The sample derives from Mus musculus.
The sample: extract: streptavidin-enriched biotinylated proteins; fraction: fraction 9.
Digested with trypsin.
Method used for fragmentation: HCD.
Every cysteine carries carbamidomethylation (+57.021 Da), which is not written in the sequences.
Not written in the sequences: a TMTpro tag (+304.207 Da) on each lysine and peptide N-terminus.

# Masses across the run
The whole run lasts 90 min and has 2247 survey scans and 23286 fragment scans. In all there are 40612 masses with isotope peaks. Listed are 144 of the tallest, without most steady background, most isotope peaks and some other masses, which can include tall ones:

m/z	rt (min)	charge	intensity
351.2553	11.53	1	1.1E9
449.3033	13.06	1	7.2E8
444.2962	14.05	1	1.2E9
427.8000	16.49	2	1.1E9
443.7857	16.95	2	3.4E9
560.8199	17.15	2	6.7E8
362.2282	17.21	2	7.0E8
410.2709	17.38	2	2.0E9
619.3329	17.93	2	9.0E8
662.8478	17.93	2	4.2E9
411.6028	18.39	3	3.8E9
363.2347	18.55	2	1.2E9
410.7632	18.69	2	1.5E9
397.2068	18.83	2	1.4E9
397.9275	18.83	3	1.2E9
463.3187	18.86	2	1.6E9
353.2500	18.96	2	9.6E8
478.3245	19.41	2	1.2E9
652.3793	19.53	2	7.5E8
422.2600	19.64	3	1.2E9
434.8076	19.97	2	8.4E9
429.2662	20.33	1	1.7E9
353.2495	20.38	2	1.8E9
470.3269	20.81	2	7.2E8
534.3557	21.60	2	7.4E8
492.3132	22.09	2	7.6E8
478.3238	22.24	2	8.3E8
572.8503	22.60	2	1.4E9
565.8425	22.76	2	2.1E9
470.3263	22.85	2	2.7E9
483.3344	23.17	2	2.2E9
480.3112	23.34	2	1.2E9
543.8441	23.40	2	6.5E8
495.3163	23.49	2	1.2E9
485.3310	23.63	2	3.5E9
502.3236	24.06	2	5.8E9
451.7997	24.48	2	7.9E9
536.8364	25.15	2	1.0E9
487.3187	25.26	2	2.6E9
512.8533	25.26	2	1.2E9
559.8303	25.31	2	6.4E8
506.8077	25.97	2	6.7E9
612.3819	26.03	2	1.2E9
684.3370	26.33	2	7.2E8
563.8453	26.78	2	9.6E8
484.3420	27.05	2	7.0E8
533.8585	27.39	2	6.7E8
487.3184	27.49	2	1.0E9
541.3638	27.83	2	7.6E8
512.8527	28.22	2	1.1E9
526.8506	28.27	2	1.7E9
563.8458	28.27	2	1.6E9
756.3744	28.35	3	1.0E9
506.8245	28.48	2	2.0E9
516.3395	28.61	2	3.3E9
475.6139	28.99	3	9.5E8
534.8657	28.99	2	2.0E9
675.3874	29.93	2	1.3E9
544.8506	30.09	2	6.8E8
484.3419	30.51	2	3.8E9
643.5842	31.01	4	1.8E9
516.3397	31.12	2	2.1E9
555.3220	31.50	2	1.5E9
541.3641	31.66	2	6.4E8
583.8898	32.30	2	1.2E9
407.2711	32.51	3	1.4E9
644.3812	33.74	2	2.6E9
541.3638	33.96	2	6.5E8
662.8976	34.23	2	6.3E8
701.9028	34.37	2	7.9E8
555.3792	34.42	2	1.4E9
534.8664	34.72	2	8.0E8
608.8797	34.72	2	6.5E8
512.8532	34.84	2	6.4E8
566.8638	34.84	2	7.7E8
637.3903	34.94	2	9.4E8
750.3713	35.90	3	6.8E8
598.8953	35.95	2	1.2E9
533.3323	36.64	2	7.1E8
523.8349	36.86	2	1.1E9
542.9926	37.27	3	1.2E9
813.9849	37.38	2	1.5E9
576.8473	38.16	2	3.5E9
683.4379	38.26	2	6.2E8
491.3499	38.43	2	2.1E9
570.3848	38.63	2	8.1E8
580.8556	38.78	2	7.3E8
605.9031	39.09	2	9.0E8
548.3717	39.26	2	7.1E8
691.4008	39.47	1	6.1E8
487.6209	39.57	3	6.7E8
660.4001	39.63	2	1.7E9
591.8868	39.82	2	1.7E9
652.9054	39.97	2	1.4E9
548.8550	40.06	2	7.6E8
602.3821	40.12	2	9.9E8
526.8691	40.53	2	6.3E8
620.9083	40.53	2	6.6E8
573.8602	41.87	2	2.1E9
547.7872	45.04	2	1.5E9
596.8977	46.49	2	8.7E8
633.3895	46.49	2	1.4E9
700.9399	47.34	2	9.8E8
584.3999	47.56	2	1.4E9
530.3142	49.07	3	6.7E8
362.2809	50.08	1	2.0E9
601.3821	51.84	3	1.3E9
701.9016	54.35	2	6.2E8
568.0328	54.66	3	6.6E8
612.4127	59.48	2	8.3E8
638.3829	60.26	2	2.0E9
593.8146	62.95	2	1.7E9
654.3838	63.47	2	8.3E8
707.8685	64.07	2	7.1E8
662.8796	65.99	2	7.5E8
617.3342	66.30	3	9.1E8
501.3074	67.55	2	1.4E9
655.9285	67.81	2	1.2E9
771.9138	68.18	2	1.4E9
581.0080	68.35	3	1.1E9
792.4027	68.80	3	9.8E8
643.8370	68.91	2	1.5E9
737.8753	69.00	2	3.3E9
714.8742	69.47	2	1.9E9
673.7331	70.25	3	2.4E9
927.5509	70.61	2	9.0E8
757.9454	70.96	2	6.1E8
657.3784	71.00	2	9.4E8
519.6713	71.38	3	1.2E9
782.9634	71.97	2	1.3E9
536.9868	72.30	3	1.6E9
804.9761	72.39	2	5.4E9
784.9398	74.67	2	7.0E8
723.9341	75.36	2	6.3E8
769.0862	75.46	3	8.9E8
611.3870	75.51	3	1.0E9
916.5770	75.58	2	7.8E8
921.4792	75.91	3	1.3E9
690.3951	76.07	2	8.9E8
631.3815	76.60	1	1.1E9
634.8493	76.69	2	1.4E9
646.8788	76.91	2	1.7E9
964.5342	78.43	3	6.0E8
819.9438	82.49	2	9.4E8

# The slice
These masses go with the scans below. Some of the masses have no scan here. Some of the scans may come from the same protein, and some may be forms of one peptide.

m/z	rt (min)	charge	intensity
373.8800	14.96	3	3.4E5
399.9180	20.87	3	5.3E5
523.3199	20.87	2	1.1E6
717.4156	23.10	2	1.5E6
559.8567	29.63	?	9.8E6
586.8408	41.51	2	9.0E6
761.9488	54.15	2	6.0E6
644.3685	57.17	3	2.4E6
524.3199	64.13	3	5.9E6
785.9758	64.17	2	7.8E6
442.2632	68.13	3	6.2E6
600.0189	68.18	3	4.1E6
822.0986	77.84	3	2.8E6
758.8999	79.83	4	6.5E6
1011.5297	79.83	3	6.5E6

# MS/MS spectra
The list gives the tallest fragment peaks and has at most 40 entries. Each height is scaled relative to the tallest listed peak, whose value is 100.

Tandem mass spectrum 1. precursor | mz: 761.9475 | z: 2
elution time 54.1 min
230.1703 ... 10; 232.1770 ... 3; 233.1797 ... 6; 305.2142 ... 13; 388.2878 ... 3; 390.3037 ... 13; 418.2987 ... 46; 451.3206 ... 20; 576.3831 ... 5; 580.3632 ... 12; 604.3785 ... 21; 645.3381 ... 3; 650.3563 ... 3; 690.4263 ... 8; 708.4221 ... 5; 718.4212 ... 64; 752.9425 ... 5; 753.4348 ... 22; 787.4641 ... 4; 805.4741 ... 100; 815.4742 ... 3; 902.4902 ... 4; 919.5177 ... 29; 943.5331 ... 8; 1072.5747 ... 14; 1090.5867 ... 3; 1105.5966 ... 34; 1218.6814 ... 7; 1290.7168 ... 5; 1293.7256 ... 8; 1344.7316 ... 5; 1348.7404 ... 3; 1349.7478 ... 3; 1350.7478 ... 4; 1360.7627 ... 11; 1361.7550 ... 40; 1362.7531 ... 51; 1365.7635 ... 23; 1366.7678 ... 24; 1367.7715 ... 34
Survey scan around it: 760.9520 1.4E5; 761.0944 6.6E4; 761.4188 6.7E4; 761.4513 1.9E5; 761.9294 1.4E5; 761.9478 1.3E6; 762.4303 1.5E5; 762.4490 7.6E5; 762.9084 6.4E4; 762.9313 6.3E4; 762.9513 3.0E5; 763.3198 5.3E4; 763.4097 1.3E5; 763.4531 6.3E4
Proposed sequence: LWNPQEK, probability 0.99
Protein: Striatin-3 (Strn3, Q9ERG2)
Peak labels:
- 451.3206: y1 +K
- 580.3632: y2 +E
- 708.4221: y3 +Q
- 805.4741: y4 +P
- 919.5177: y5 +N
- 1105.5966: y6 +W
- 418.2987: b1 +L
- 604.3785: b2 +W
- 718.4212: b3 +N
- 815.4742: b4 +P
- 943.5331: b5 +Q
- 1072.5747: b6 +E
- 787.4641: y4-H2O
- 902.4902: y5-NH3
- 390.3037: a1
- 576.3831: a2
- 690.4263: a3
- 752.9425: p-H2O++
- 753.4348: p-NH3++
- 305.2142: whole tag

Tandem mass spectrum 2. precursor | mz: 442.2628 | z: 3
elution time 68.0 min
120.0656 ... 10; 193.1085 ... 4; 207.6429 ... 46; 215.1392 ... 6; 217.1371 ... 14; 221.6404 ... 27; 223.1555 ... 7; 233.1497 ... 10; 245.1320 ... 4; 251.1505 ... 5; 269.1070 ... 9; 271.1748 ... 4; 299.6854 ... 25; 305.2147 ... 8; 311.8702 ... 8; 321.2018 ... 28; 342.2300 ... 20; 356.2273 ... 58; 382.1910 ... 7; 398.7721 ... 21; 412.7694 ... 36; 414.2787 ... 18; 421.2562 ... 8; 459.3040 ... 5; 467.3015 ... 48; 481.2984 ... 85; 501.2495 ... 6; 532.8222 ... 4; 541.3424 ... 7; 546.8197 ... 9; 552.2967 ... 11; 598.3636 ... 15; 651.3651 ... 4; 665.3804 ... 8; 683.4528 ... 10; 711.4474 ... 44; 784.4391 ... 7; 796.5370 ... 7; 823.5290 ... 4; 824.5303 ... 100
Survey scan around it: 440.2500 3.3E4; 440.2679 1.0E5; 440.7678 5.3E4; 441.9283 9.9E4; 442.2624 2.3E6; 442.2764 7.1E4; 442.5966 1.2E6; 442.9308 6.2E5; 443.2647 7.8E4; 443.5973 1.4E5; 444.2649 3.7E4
Proposed sequence: HVGLIHMLT, probability 0.99
Protein: Chitinase domain-containing protein 1 (Chid1, Q922Q9)
Peak labels:
- 120.0656: y1 +T
- 233.1497: y2 +L
- 501.2495: y4 +HM
- 784.4391: y7 +GLI
- 221.6404: b1++ +H
- 541.3424: b2 +V
- 271.1748: b2++
- 598.3636: b3 +G
- 299.6854: b3++
- 711.4474: b4 +L
- 356.2273: b4++
- 824.5303: b5 +I
- 412.7694: b5++
- 481.2984: b6++ +H
- 546.8197: b7++ +M
- 215.1392: y2-H2O
- 414.2787: a1
- 683.4528: a4
- 796.5370: a5
- 217.1371: ML-CO internal
- 223.1555: IH-CO internal
- 245.1320: ML internal
- 251.1505: IH internal
- 269.1070: HM internal
- 382.1910: IHM internal
- 421.2562: GLIH internal
- 305.2147: whole tag

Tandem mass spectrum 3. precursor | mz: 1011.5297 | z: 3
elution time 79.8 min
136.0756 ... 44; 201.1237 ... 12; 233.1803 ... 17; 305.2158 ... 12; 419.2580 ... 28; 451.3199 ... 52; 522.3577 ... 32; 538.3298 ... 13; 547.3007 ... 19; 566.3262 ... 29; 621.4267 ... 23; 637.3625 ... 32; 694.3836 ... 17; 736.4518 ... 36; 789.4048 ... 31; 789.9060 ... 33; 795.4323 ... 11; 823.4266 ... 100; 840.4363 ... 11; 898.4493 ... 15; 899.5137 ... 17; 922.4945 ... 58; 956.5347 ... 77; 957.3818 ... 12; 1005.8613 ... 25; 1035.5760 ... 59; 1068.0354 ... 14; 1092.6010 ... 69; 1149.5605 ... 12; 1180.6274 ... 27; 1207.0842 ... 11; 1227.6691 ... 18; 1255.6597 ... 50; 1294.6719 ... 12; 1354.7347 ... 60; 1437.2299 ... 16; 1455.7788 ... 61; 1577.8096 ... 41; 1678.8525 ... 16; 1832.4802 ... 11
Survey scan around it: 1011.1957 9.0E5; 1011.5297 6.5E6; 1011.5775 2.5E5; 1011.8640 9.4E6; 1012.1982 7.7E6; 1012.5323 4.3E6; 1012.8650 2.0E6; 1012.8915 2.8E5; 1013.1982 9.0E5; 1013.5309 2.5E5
Proposed sequence: NFAGEVLGYVTPWNSHGYDVAK, probability 0.99
Protein: Chitinase domain-containing protein 1 (Chid1, Q922Q9)
Peak labels:
- 451.3199: y1 +K
- 522.3577: y2 +A
- 621.4267: y3 +V
- 736.4518: y4 +D
- 899.5137: y5 +Y
- 956.5347: y6 +G
- 547.3007: y7++ +H
- 1180.6274: y8 +S
- 1294.6719: y9 +N
- 1577.8096: y11 +PW
- 789.4048: y11++
- 1678.8525: y12 +T
- 419.2580: b1 +N
- 566.3262: b2 +F
- 637.3625: b3 +A
- 694.3836: b4 +G
- 823.4266: b5 +E
- 922.4945: b6 +V
- 1035.5760: b7 +L
- 1092.6010: b8 +G
- 1255.6597: b9 +Y
- 1354.7347: b10 +V
- 1455.7788: b11 +T
- 538.3298: a2
- 795.4323: a5
- 1227.6691: a9
- 1005.8613: p-NH3+++
- 201.1237: VT internal
- 136.0756: immonium Y
- 305.2158: whole tag
- 789.9060: y11++ isotope

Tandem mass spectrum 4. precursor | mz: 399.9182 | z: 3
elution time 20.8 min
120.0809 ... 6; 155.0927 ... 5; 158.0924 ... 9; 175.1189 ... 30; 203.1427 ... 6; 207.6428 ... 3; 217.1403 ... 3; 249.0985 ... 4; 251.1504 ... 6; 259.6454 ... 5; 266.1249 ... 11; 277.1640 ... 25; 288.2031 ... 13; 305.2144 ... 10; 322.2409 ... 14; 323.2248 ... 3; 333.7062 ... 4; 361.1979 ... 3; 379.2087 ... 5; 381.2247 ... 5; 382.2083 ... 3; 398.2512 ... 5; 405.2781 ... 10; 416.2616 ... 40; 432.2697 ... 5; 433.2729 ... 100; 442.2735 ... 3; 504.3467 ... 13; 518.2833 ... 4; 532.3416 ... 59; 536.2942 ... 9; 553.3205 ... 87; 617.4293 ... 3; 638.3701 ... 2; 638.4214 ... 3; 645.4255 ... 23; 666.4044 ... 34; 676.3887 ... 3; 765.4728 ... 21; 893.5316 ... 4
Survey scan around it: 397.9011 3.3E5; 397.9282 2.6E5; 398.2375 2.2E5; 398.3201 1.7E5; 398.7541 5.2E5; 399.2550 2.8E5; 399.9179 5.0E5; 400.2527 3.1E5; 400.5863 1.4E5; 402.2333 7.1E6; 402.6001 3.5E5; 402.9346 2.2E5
Proposed sequence: QVLHQLR, probability 0.75; else QVIHQLR, probability 0.25
Leucine and isoleucine cannot be told apart here.
Protein: Centromere/kinetochore protein zw10 homolog (Zw10, O54692) (or a close relative)
Peak labels, assuming the first:
- 175.1189: y1 +R
- 288.2031: y2 +L
- 416.2616: y3 +Q
- 553.3205: y4 +H
- 277.1640: y4++
- 666.4044: y5 +L
- 333.7062: y5++
- 765.4728: y6 +V
- 433.2729: b1 +Q
- 532.3416: b2 +V
- 645.4255: b3 +L
- 158.0924: y1-NH3
- 398.2512: y3-H2O
- 536.2942: y4-NH3
- 405.2781: a1
- 504.3467: a2
- 617.4293: a3
- 251.1504: LH internal
- 266.1249: HQ internal
- 379.2087: LHQ internal
- 305.2144: whole tag

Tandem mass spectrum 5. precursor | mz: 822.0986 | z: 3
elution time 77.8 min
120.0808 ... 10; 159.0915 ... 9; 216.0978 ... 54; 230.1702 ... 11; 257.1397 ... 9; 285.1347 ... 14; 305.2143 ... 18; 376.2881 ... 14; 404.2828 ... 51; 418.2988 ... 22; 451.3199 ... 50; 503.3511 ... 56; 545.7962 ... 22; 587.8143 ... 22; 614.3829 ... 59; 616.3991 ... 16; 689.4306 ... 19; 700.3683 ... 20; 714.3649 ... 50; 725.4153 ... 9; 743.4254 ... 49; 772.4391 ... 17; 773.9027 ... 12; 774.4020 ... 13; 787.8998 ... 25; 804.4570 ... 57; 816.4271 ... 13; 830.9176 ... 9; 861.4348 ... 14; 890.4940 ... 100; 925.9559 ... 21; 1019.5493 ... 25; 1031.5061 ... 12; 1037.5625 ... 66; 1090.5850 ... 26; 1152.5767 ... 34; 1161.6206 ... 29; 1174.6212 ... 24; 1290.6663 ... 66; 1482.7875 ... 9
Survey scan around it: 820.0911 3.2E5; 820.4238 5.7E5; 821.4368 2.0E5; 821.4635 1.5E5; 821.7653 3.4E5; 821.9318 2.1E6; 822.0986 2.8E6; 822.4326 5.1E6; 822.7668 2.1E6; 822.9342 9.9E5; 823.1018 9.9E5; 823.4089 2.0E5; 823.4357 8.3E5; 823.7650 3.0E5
Proposed sequence: VVWDSQAAEHFFEYK, probability 0.99
Protein: Chitinase domain-containing protein 1 (Chid1, Q922Q9)
Peak labels:
- 451.3199: y1 +K
- 614.3829: y2 +Y
- 743.4254: y3 +E
- 890.4940: y4 +F
- 1037.5625: y5 +F
- 1174.6212: y6 +H
- 587.8143: y6++
- 830.9176: y11++
- 404.2828: b1 +V
- 503.3511: b2 +V
- 689.4306: b3 +W
- 804.4570: b4 +D
- 1019.5493: b6 +SQ
- 1090.5850: b7 +A
- 1161.6206: b8 +A
- 1290.6663: b9 +E
- 714.3649: b10++ +H
- 787.8998: b11++ +F
- 861.4348: b12++ +F
- 925.9559: b13++ +E
- 725.4153: y3-H2O
- 376.2881: a1
- 816.4271: p-NH3+++
- 216.0978: SQ internal
- 257.1397: HF-CO internal
- 285.1347: HF internal
- 120.0808: immonium F
- 159.0915: immonium W
- 305.2143: whole tag

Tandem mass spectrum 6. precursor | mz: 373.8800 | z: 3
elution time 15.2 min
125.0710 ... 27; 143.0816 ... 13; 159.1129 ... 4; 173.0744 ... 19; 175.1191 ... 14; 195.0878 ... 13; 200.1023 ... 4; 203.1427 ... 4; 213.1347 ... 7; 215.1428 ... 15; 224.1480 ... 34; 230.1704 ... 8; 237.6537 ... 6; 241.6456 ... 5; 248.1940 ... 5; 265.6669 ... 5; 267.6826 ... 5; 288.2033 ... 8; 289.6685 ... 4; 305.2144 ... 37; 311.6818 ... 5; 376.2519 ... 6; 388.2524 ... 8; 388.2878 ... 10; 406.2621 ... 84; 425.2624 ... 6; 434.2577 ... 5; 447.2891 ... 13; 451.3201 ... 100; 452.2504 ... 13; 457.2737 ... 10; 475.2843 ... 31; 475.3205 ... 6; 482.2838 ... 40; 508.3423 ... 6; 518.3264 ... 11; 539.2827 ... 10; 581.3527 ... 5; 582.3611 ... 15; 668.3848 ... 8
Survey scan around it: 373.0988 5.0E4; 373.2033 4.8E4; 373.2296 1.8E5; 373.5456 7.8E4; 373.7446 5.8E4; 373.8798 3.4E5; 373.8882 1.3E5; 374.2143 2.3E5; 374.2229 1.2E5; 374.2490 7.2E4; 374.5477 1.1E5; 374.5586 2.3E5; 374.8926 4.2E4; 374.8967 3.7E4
Proposed sequence: M[+15.9949]SVGHLR, probability 0.99
Protein: Protein jagunal homolog 1 (Jagn1, Q5XKN4)
Peak labels:
- 175.1191: y1 +R
- 288.2033: y2 +L
- 425.2624: y3 +H
- 213.1347: y3++
- 482.2838: y4 +G
- 241.6456: y4++
- 581.3527: y5 +V
- 668.3848: y6 +S
- 452.2504: b1 +M[+15.9949]
- 539.2827: b2 +S
- 475.2843: b2-CH4SO
- 305.2144: whole tag

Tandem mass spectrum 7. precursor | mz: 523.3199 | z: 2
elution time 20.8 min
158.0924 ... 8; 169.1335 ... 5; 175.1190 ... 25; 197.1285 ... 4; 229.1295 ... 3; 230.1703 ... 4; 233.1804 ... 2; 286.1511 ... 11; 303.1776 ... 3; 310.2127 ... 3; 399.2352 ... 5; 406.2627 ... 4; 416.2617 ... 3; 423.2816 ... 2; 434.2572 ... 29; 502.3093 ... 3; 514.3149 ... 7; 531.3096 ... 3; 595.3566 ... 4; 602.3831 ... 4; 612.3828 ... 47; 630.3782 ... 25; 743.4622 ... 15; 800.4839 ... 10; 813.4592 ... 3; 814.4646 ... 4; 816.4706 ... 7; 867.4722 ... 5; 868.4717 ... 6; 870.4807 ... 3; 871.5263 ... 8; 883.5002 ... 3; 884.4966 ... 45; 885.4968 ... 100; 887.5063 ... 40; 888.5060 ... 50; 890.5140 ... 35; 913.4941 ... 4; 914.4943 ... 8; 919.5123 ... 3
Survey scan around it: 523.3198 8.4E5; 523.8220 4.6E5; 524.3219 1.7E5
Proposed sequence: EPVIGAR, probability 0.99
Protein: Chitinase domain-containing protein 1 (Chid1, Q922Q9)
Peak labels:
- 175.1190: y1 +R
- 303.1776: y3 +GA
- 416.2617: y4 +I
- 612.3828: y6 +PV
- 434.2572: b1 +E
- 531.3096: b2 +P
- 630.3782: b3 +V
- 743.4622: b4 +I
- 800.4839: b5 +G
- 871.5263: b6 +A
- 158.0924: y1-NH3
- 229.1295: y2-NH3
- 286.1511: y3-NH3
- 399.2352: y4-NH3
- 595.3566: y6-NH3
- 406.2627: a1
- 602.3831: a3
- 514.3149: p-H2O++
- 310.2127: PVI internal

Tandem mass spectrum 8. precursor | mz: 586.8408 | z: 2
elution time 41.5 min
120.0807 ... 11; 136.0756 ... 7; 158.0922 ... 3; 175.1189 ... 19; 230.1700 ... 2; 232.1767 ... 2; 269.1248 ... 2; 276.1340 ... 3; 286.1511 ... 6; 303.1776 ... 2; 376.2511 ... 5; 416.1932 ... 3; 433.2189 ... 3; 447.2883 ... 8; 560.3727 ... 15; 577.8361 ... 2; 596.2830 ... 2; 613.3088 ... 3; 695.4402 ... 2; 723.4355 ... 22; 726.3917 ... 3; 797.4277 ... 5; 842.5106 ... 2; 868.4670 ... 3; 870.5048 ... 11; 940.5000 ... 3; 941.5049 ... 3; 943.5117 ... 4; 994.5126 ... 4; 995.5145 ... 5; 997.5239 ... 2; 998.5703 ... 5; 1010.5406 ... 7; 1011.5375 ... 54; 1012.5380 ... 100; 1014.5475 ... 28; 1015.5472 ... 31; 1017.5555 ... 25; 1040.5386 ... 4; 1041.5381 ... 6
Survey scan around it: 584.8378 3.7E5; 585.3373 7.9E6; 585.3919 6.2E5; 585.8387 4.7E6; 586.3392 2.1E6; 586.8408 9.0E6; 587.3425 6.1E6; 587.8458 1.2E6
Proposed sequence: AALYFQR, probability 0.99
Protein: Cell division cycle protein 23 homolog (Cdc23, Q8BGZ4)
Peak labels:
- 175.1189: y1 +R
- 303.1776: y2 +Q
- 613.3088: y4 +YF
- 726.3917: y5 +L
- 797.4277: y6 +A
- 376.2511: b1 +A
- 447.2883: b2 +A
- 560.3727: b3 +L
- 723.4355: b4 +Y
- 870.5048: b5 +F
- 998.5703: b6 +Q
- 158.0922: y1-NH3
- 286.1511: y2-NH3
- 433.2189: y3-NH3
- 596.2830: y4-NH3
- 695.4402: a4
- 842.5106: a5
- 577.8361: p-H2O++
- 120.0807: immonium F
- 136.0756: immonium Y

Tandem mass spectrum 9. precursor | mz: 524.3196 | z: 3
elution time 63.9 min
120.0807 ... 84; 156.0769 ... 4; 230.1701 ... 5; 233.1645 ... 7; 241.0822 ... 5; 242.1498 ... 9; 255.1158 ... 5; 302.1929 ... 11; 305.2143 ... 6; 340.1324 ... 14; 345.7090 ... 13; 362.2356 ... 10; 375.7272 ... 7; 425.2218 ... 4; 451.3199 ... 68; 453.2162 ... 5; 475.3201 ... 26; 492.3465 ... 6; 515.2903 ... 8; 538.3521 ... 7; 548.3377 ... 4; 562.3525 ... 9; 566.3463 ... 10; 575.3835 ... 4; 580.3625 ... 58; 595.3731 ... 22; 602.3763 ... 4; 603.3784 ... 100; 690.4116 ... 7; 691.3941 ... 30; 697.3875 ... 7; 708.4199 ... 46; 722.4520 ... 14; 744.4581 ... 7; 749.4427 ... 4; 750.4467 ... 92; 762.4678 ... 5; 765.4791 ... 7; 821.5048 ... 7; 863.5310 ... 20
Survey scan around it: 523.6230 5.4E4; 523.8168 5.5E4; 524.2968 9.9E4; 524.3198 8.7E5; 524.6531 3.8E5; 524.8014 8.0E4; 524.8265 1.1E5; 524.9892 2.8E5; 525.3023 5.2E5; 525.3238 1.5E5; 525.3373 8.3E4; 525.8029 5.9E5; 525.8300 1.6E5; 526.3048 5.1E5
Proposed sequence: GIQFLQEK, probability 0.99
Protein: Golgi-specific brefeldin A-resistance guanine nucleotide exchange factor 1 (Gbf1, Q6DFZ1)
Peak labels:
- 451.3199: y1 +K
- 580.3625: y2 +E
- 708.4199: y3 +Q
- 821.5048: y4 +L
- 362.2356: b1 +G
- 475.3201: b2 +I
- 603.3784: b3 +Q
- 750.4467: b4 +F
- 863.5310: b5 +L
- 562.3525: y2-H2O
- 690.4116: y3-H2O
- 691.3941: y3-NH3
- 345.7090: y3-H2O++
- 575.3835: a3
- 722.4520: a4
- 242.1498: IQ internal
- 120.0807: immonium F
- 305.2143: whole tag

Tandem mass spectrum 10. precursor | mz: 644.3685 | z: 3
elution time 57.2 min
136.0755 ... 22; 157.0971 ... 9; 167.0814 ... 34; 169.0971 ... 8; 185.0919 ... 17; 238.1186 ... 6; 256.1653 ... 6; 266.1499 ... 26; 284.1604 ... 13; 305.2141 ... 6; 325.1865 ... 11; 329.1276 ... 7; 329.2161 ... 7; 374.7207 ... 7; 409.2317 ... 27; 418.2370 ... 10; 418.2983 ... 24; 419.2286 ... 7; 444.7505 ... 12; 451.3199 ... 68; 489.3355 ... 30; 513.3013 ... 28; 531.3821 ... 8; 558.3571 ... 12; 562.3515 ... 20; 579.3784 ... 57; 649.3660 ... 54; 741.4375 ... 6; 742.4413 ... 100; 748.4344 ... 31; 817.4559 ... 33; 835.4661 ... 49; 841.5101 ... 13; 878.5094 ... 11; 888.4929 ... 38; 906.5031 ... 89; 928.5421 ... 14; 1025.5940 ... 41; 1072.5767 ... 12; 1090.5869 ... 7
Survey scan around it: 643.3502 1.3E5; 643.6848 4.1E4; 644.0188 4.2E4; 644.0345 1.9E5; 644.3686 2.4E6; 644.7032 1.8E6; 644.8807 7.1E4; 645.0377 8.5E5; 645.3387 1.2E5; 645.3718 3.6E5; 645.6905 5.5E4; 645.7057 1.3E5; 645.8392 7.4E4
Proposed sequence: IACVSAPSVYQK, probability 0.99
Protein: EEF1A lysine methyltransferase 1 (Eef1akmt1, Q9CY45)
Peak labels:
- 451.3199: y1 +K
- 579.3784: y2 +Q
- 742.4413: y3 +Y
- 841.5101: y4 +V
- 928.5421: y5 +S
- 1025.5940: y6 +P
- 513.3013: y6++
- 418.2983: b1 +I
- 489.3355: b2 +A
- 649.3660: b3 +C
- 748.4344: b4 +V
- 835.4661: b5 +S
- 906.5031: b6 +A
- 1090.5869: b8 +PS
- 562.3515: y2-NH3
- 817.4559: b5-H2O
- 888.4929: b6-H2O
- 1072.5767: b8-H2O
- 878.5094: a6
- 157.0971: PS-CO internal
- 167.0814: PS-H2O internal
- 169.0971: AP internal
- 185.0919: PS internal
- 266.1499: PSV-H2O internal
- 284.1604: PSV internal
- 136.0755: immonium Y
- 305.2141: whole tag

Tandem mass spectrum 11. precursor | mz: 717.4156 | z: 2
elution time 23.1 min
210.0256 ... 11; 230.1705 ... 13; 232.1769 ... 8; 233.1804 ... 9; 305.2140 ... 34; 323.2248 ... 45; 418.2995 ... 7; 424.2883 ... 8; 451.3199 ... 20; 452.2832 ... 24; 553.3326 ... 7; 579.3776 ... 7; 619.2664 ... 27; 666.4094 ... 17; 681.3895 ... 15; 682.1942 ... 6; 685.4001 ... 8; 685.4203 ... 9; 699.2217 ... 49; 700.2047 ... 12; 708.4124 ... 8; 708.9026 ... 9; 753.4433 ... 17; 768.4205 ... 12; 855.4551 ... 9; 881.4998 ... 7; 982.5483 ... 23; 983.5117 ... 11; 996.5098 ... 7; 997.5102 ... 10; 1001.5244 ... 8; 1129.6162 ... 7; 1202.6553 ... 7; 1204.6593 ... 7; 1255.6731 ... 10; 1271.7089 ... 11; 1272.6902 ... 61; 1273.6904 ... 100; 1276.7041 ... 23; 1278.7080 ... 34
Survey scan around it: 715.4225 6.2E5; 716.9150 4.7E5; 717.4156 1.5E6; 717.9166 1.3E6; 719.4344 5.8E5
Proposed sequence: FTQSSQK, probability 0.99
Protein: Golgi-specific brefeldin A-resistance guanine nucleotide exchange factor 1 (Gbf1, Q6DFZ1)
Peak labels:
- 451.3199: y1 +K
- 579.3776: y2 +Q
- 666.4094: y3 +S
- 753.4433: y4 +S
- 881.4998: y5 +Q
- 982.5483: y6 +T
- 452.2832: b1 +F
- 553.3326: b2 +T
- 681.3895: b3 +Q
- 768.4205: b4 +S
- 855.4551: b5 +S
- 983.5117: b6 +Q
- 424.2883: a1
- 708.4124: p-H2O++
- 708.9026: p-NH3++
- 305.2140: whole tag

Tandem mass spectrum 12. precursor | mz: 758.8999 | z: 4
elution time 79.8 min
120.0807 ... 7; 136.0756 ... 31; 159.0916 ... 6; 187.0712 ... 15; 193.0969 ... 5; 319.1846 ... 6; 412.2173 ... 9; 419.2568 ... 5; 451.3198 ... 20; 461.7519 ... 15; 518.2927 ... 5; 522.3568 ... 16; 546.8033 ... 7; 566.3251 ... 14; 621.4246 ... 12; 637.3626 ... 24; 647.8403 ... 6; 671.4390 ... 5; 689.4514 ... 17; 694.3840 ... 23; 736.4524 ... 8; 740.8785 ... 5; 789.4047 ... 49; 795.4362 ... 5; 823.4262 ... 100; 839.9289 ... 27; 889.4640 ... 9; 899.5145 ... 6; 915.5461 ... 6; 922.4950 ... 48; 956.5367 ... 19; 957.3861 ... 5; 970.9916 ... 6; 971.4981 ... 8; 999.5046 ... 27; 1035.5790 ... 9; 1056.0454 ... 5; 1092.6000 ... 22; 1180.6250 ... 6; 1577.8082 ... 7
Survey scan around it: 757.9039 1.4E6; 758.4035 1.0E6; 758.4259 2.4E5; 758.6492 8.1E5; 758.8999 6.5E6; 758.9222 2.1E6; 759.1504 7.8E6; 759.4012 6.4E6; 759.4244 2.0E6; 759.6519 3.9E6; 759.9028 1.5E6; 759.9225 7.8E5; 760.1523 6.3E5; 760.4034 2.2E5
The same neutral mass as scan 3, in a different charge state and at about the same time. Recurring here: scan 3's y2, y3, y4, y5, y6, y8, y11 and y11++.
Proposed sequence: NFAGEVLGYVTPWNSHGYDVAK, probability 0.99
Protein: Chitinase domain-containing protein 1 (Chid1, Q922Q9)
Peak labels:
- 451.3198: y1 +K
- 522.3568: y2 +A
- 621.4246: y3 +V
- 736.4524: y4 +D
- 899.5145: y5 +Y
- 956.5367: y6 +G
- 1180.6250: y8 +SH
- 647.8403: y9++ +N
- 740.8785: y10++ +W
- 1577.8082: y11 +P
- 789.4047: y11++
- 839.9289: y12++ +T
- 889.4640: y13++ +V
- 970.9916: y14++ +Y
- 999.5046: y15++ +G
- 1056.0454: y16++ +L
- 419.2568: b1 +N
- 566.3251: b2 +F
- 637.3626: b3 +A
- 694.3840: b4 +G
- 823.4262: b5 +E
- 922.4950: b6 +V
- 1035.5790: b7 +L
- 1092.6000: b8 +G
- 795.4362: a5
- 187.0712: GE internal
- 120.0807: immonium F
- 136.0756: immonium Y
- 159.0916: immonium W
- 971.4981: y14++ isotope

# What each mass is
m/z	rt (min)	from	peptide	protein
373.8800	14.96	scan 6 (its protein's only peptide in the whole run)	M[+15.9949]SVGHLR	Jagn1 (rests on one peptide)
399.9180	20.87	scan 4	QVLHQLR (I or L uncertain)	Zw10 (or a close relative)
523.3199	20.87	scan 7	EPVIGAR	Chid1
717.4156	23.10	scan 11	FTQSSQK	Gbf1
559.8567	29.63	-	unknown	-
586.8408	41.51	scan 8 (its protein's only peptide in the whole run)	AALYFQR	Cdc23 (rests on one peptide)
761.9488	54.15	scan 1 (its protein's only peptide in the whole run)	LWNPQEK	Strn3 (rests on one peptide)
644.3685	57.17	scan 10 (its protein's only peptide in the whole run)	IACVSAPSVYQK	Eef1akmt1 (rests on one peptide)
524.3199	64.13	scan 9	GIQFLQEK	Gbf1
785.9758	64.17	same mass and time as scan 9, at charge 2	GIQFLQEK	Gbf1
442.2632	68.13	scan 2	HVGLIHMLT	Chid1
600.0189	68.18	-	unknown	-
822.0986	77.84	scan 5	VVWDSQAAEHFFEYK	Chid1
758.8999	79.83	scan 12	NFAGEVLGYVTPWNSHGYDVAK	Chid1
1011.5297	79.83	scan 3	NFAGEVLGYVTPWNSHGYDVAK	Chid1

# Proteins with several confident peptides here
- Scans 2, 3, 5, 7 and 12: 4 peptides of Chitinase domain-containing protein 1 (Chid1, Q922Q9). These scans cover residues 76-97, 202-210, 314-320 and 332-346 of its 393 residues.
- Scans 9 and 11: 2 peptides of Golgi-specific brefeldin A-resistance guanine nucleotide exchange factor 1 (Gbf1, Q6DFZ1). These scans cover residues 385-391 and 717-724 of its 1861 residues.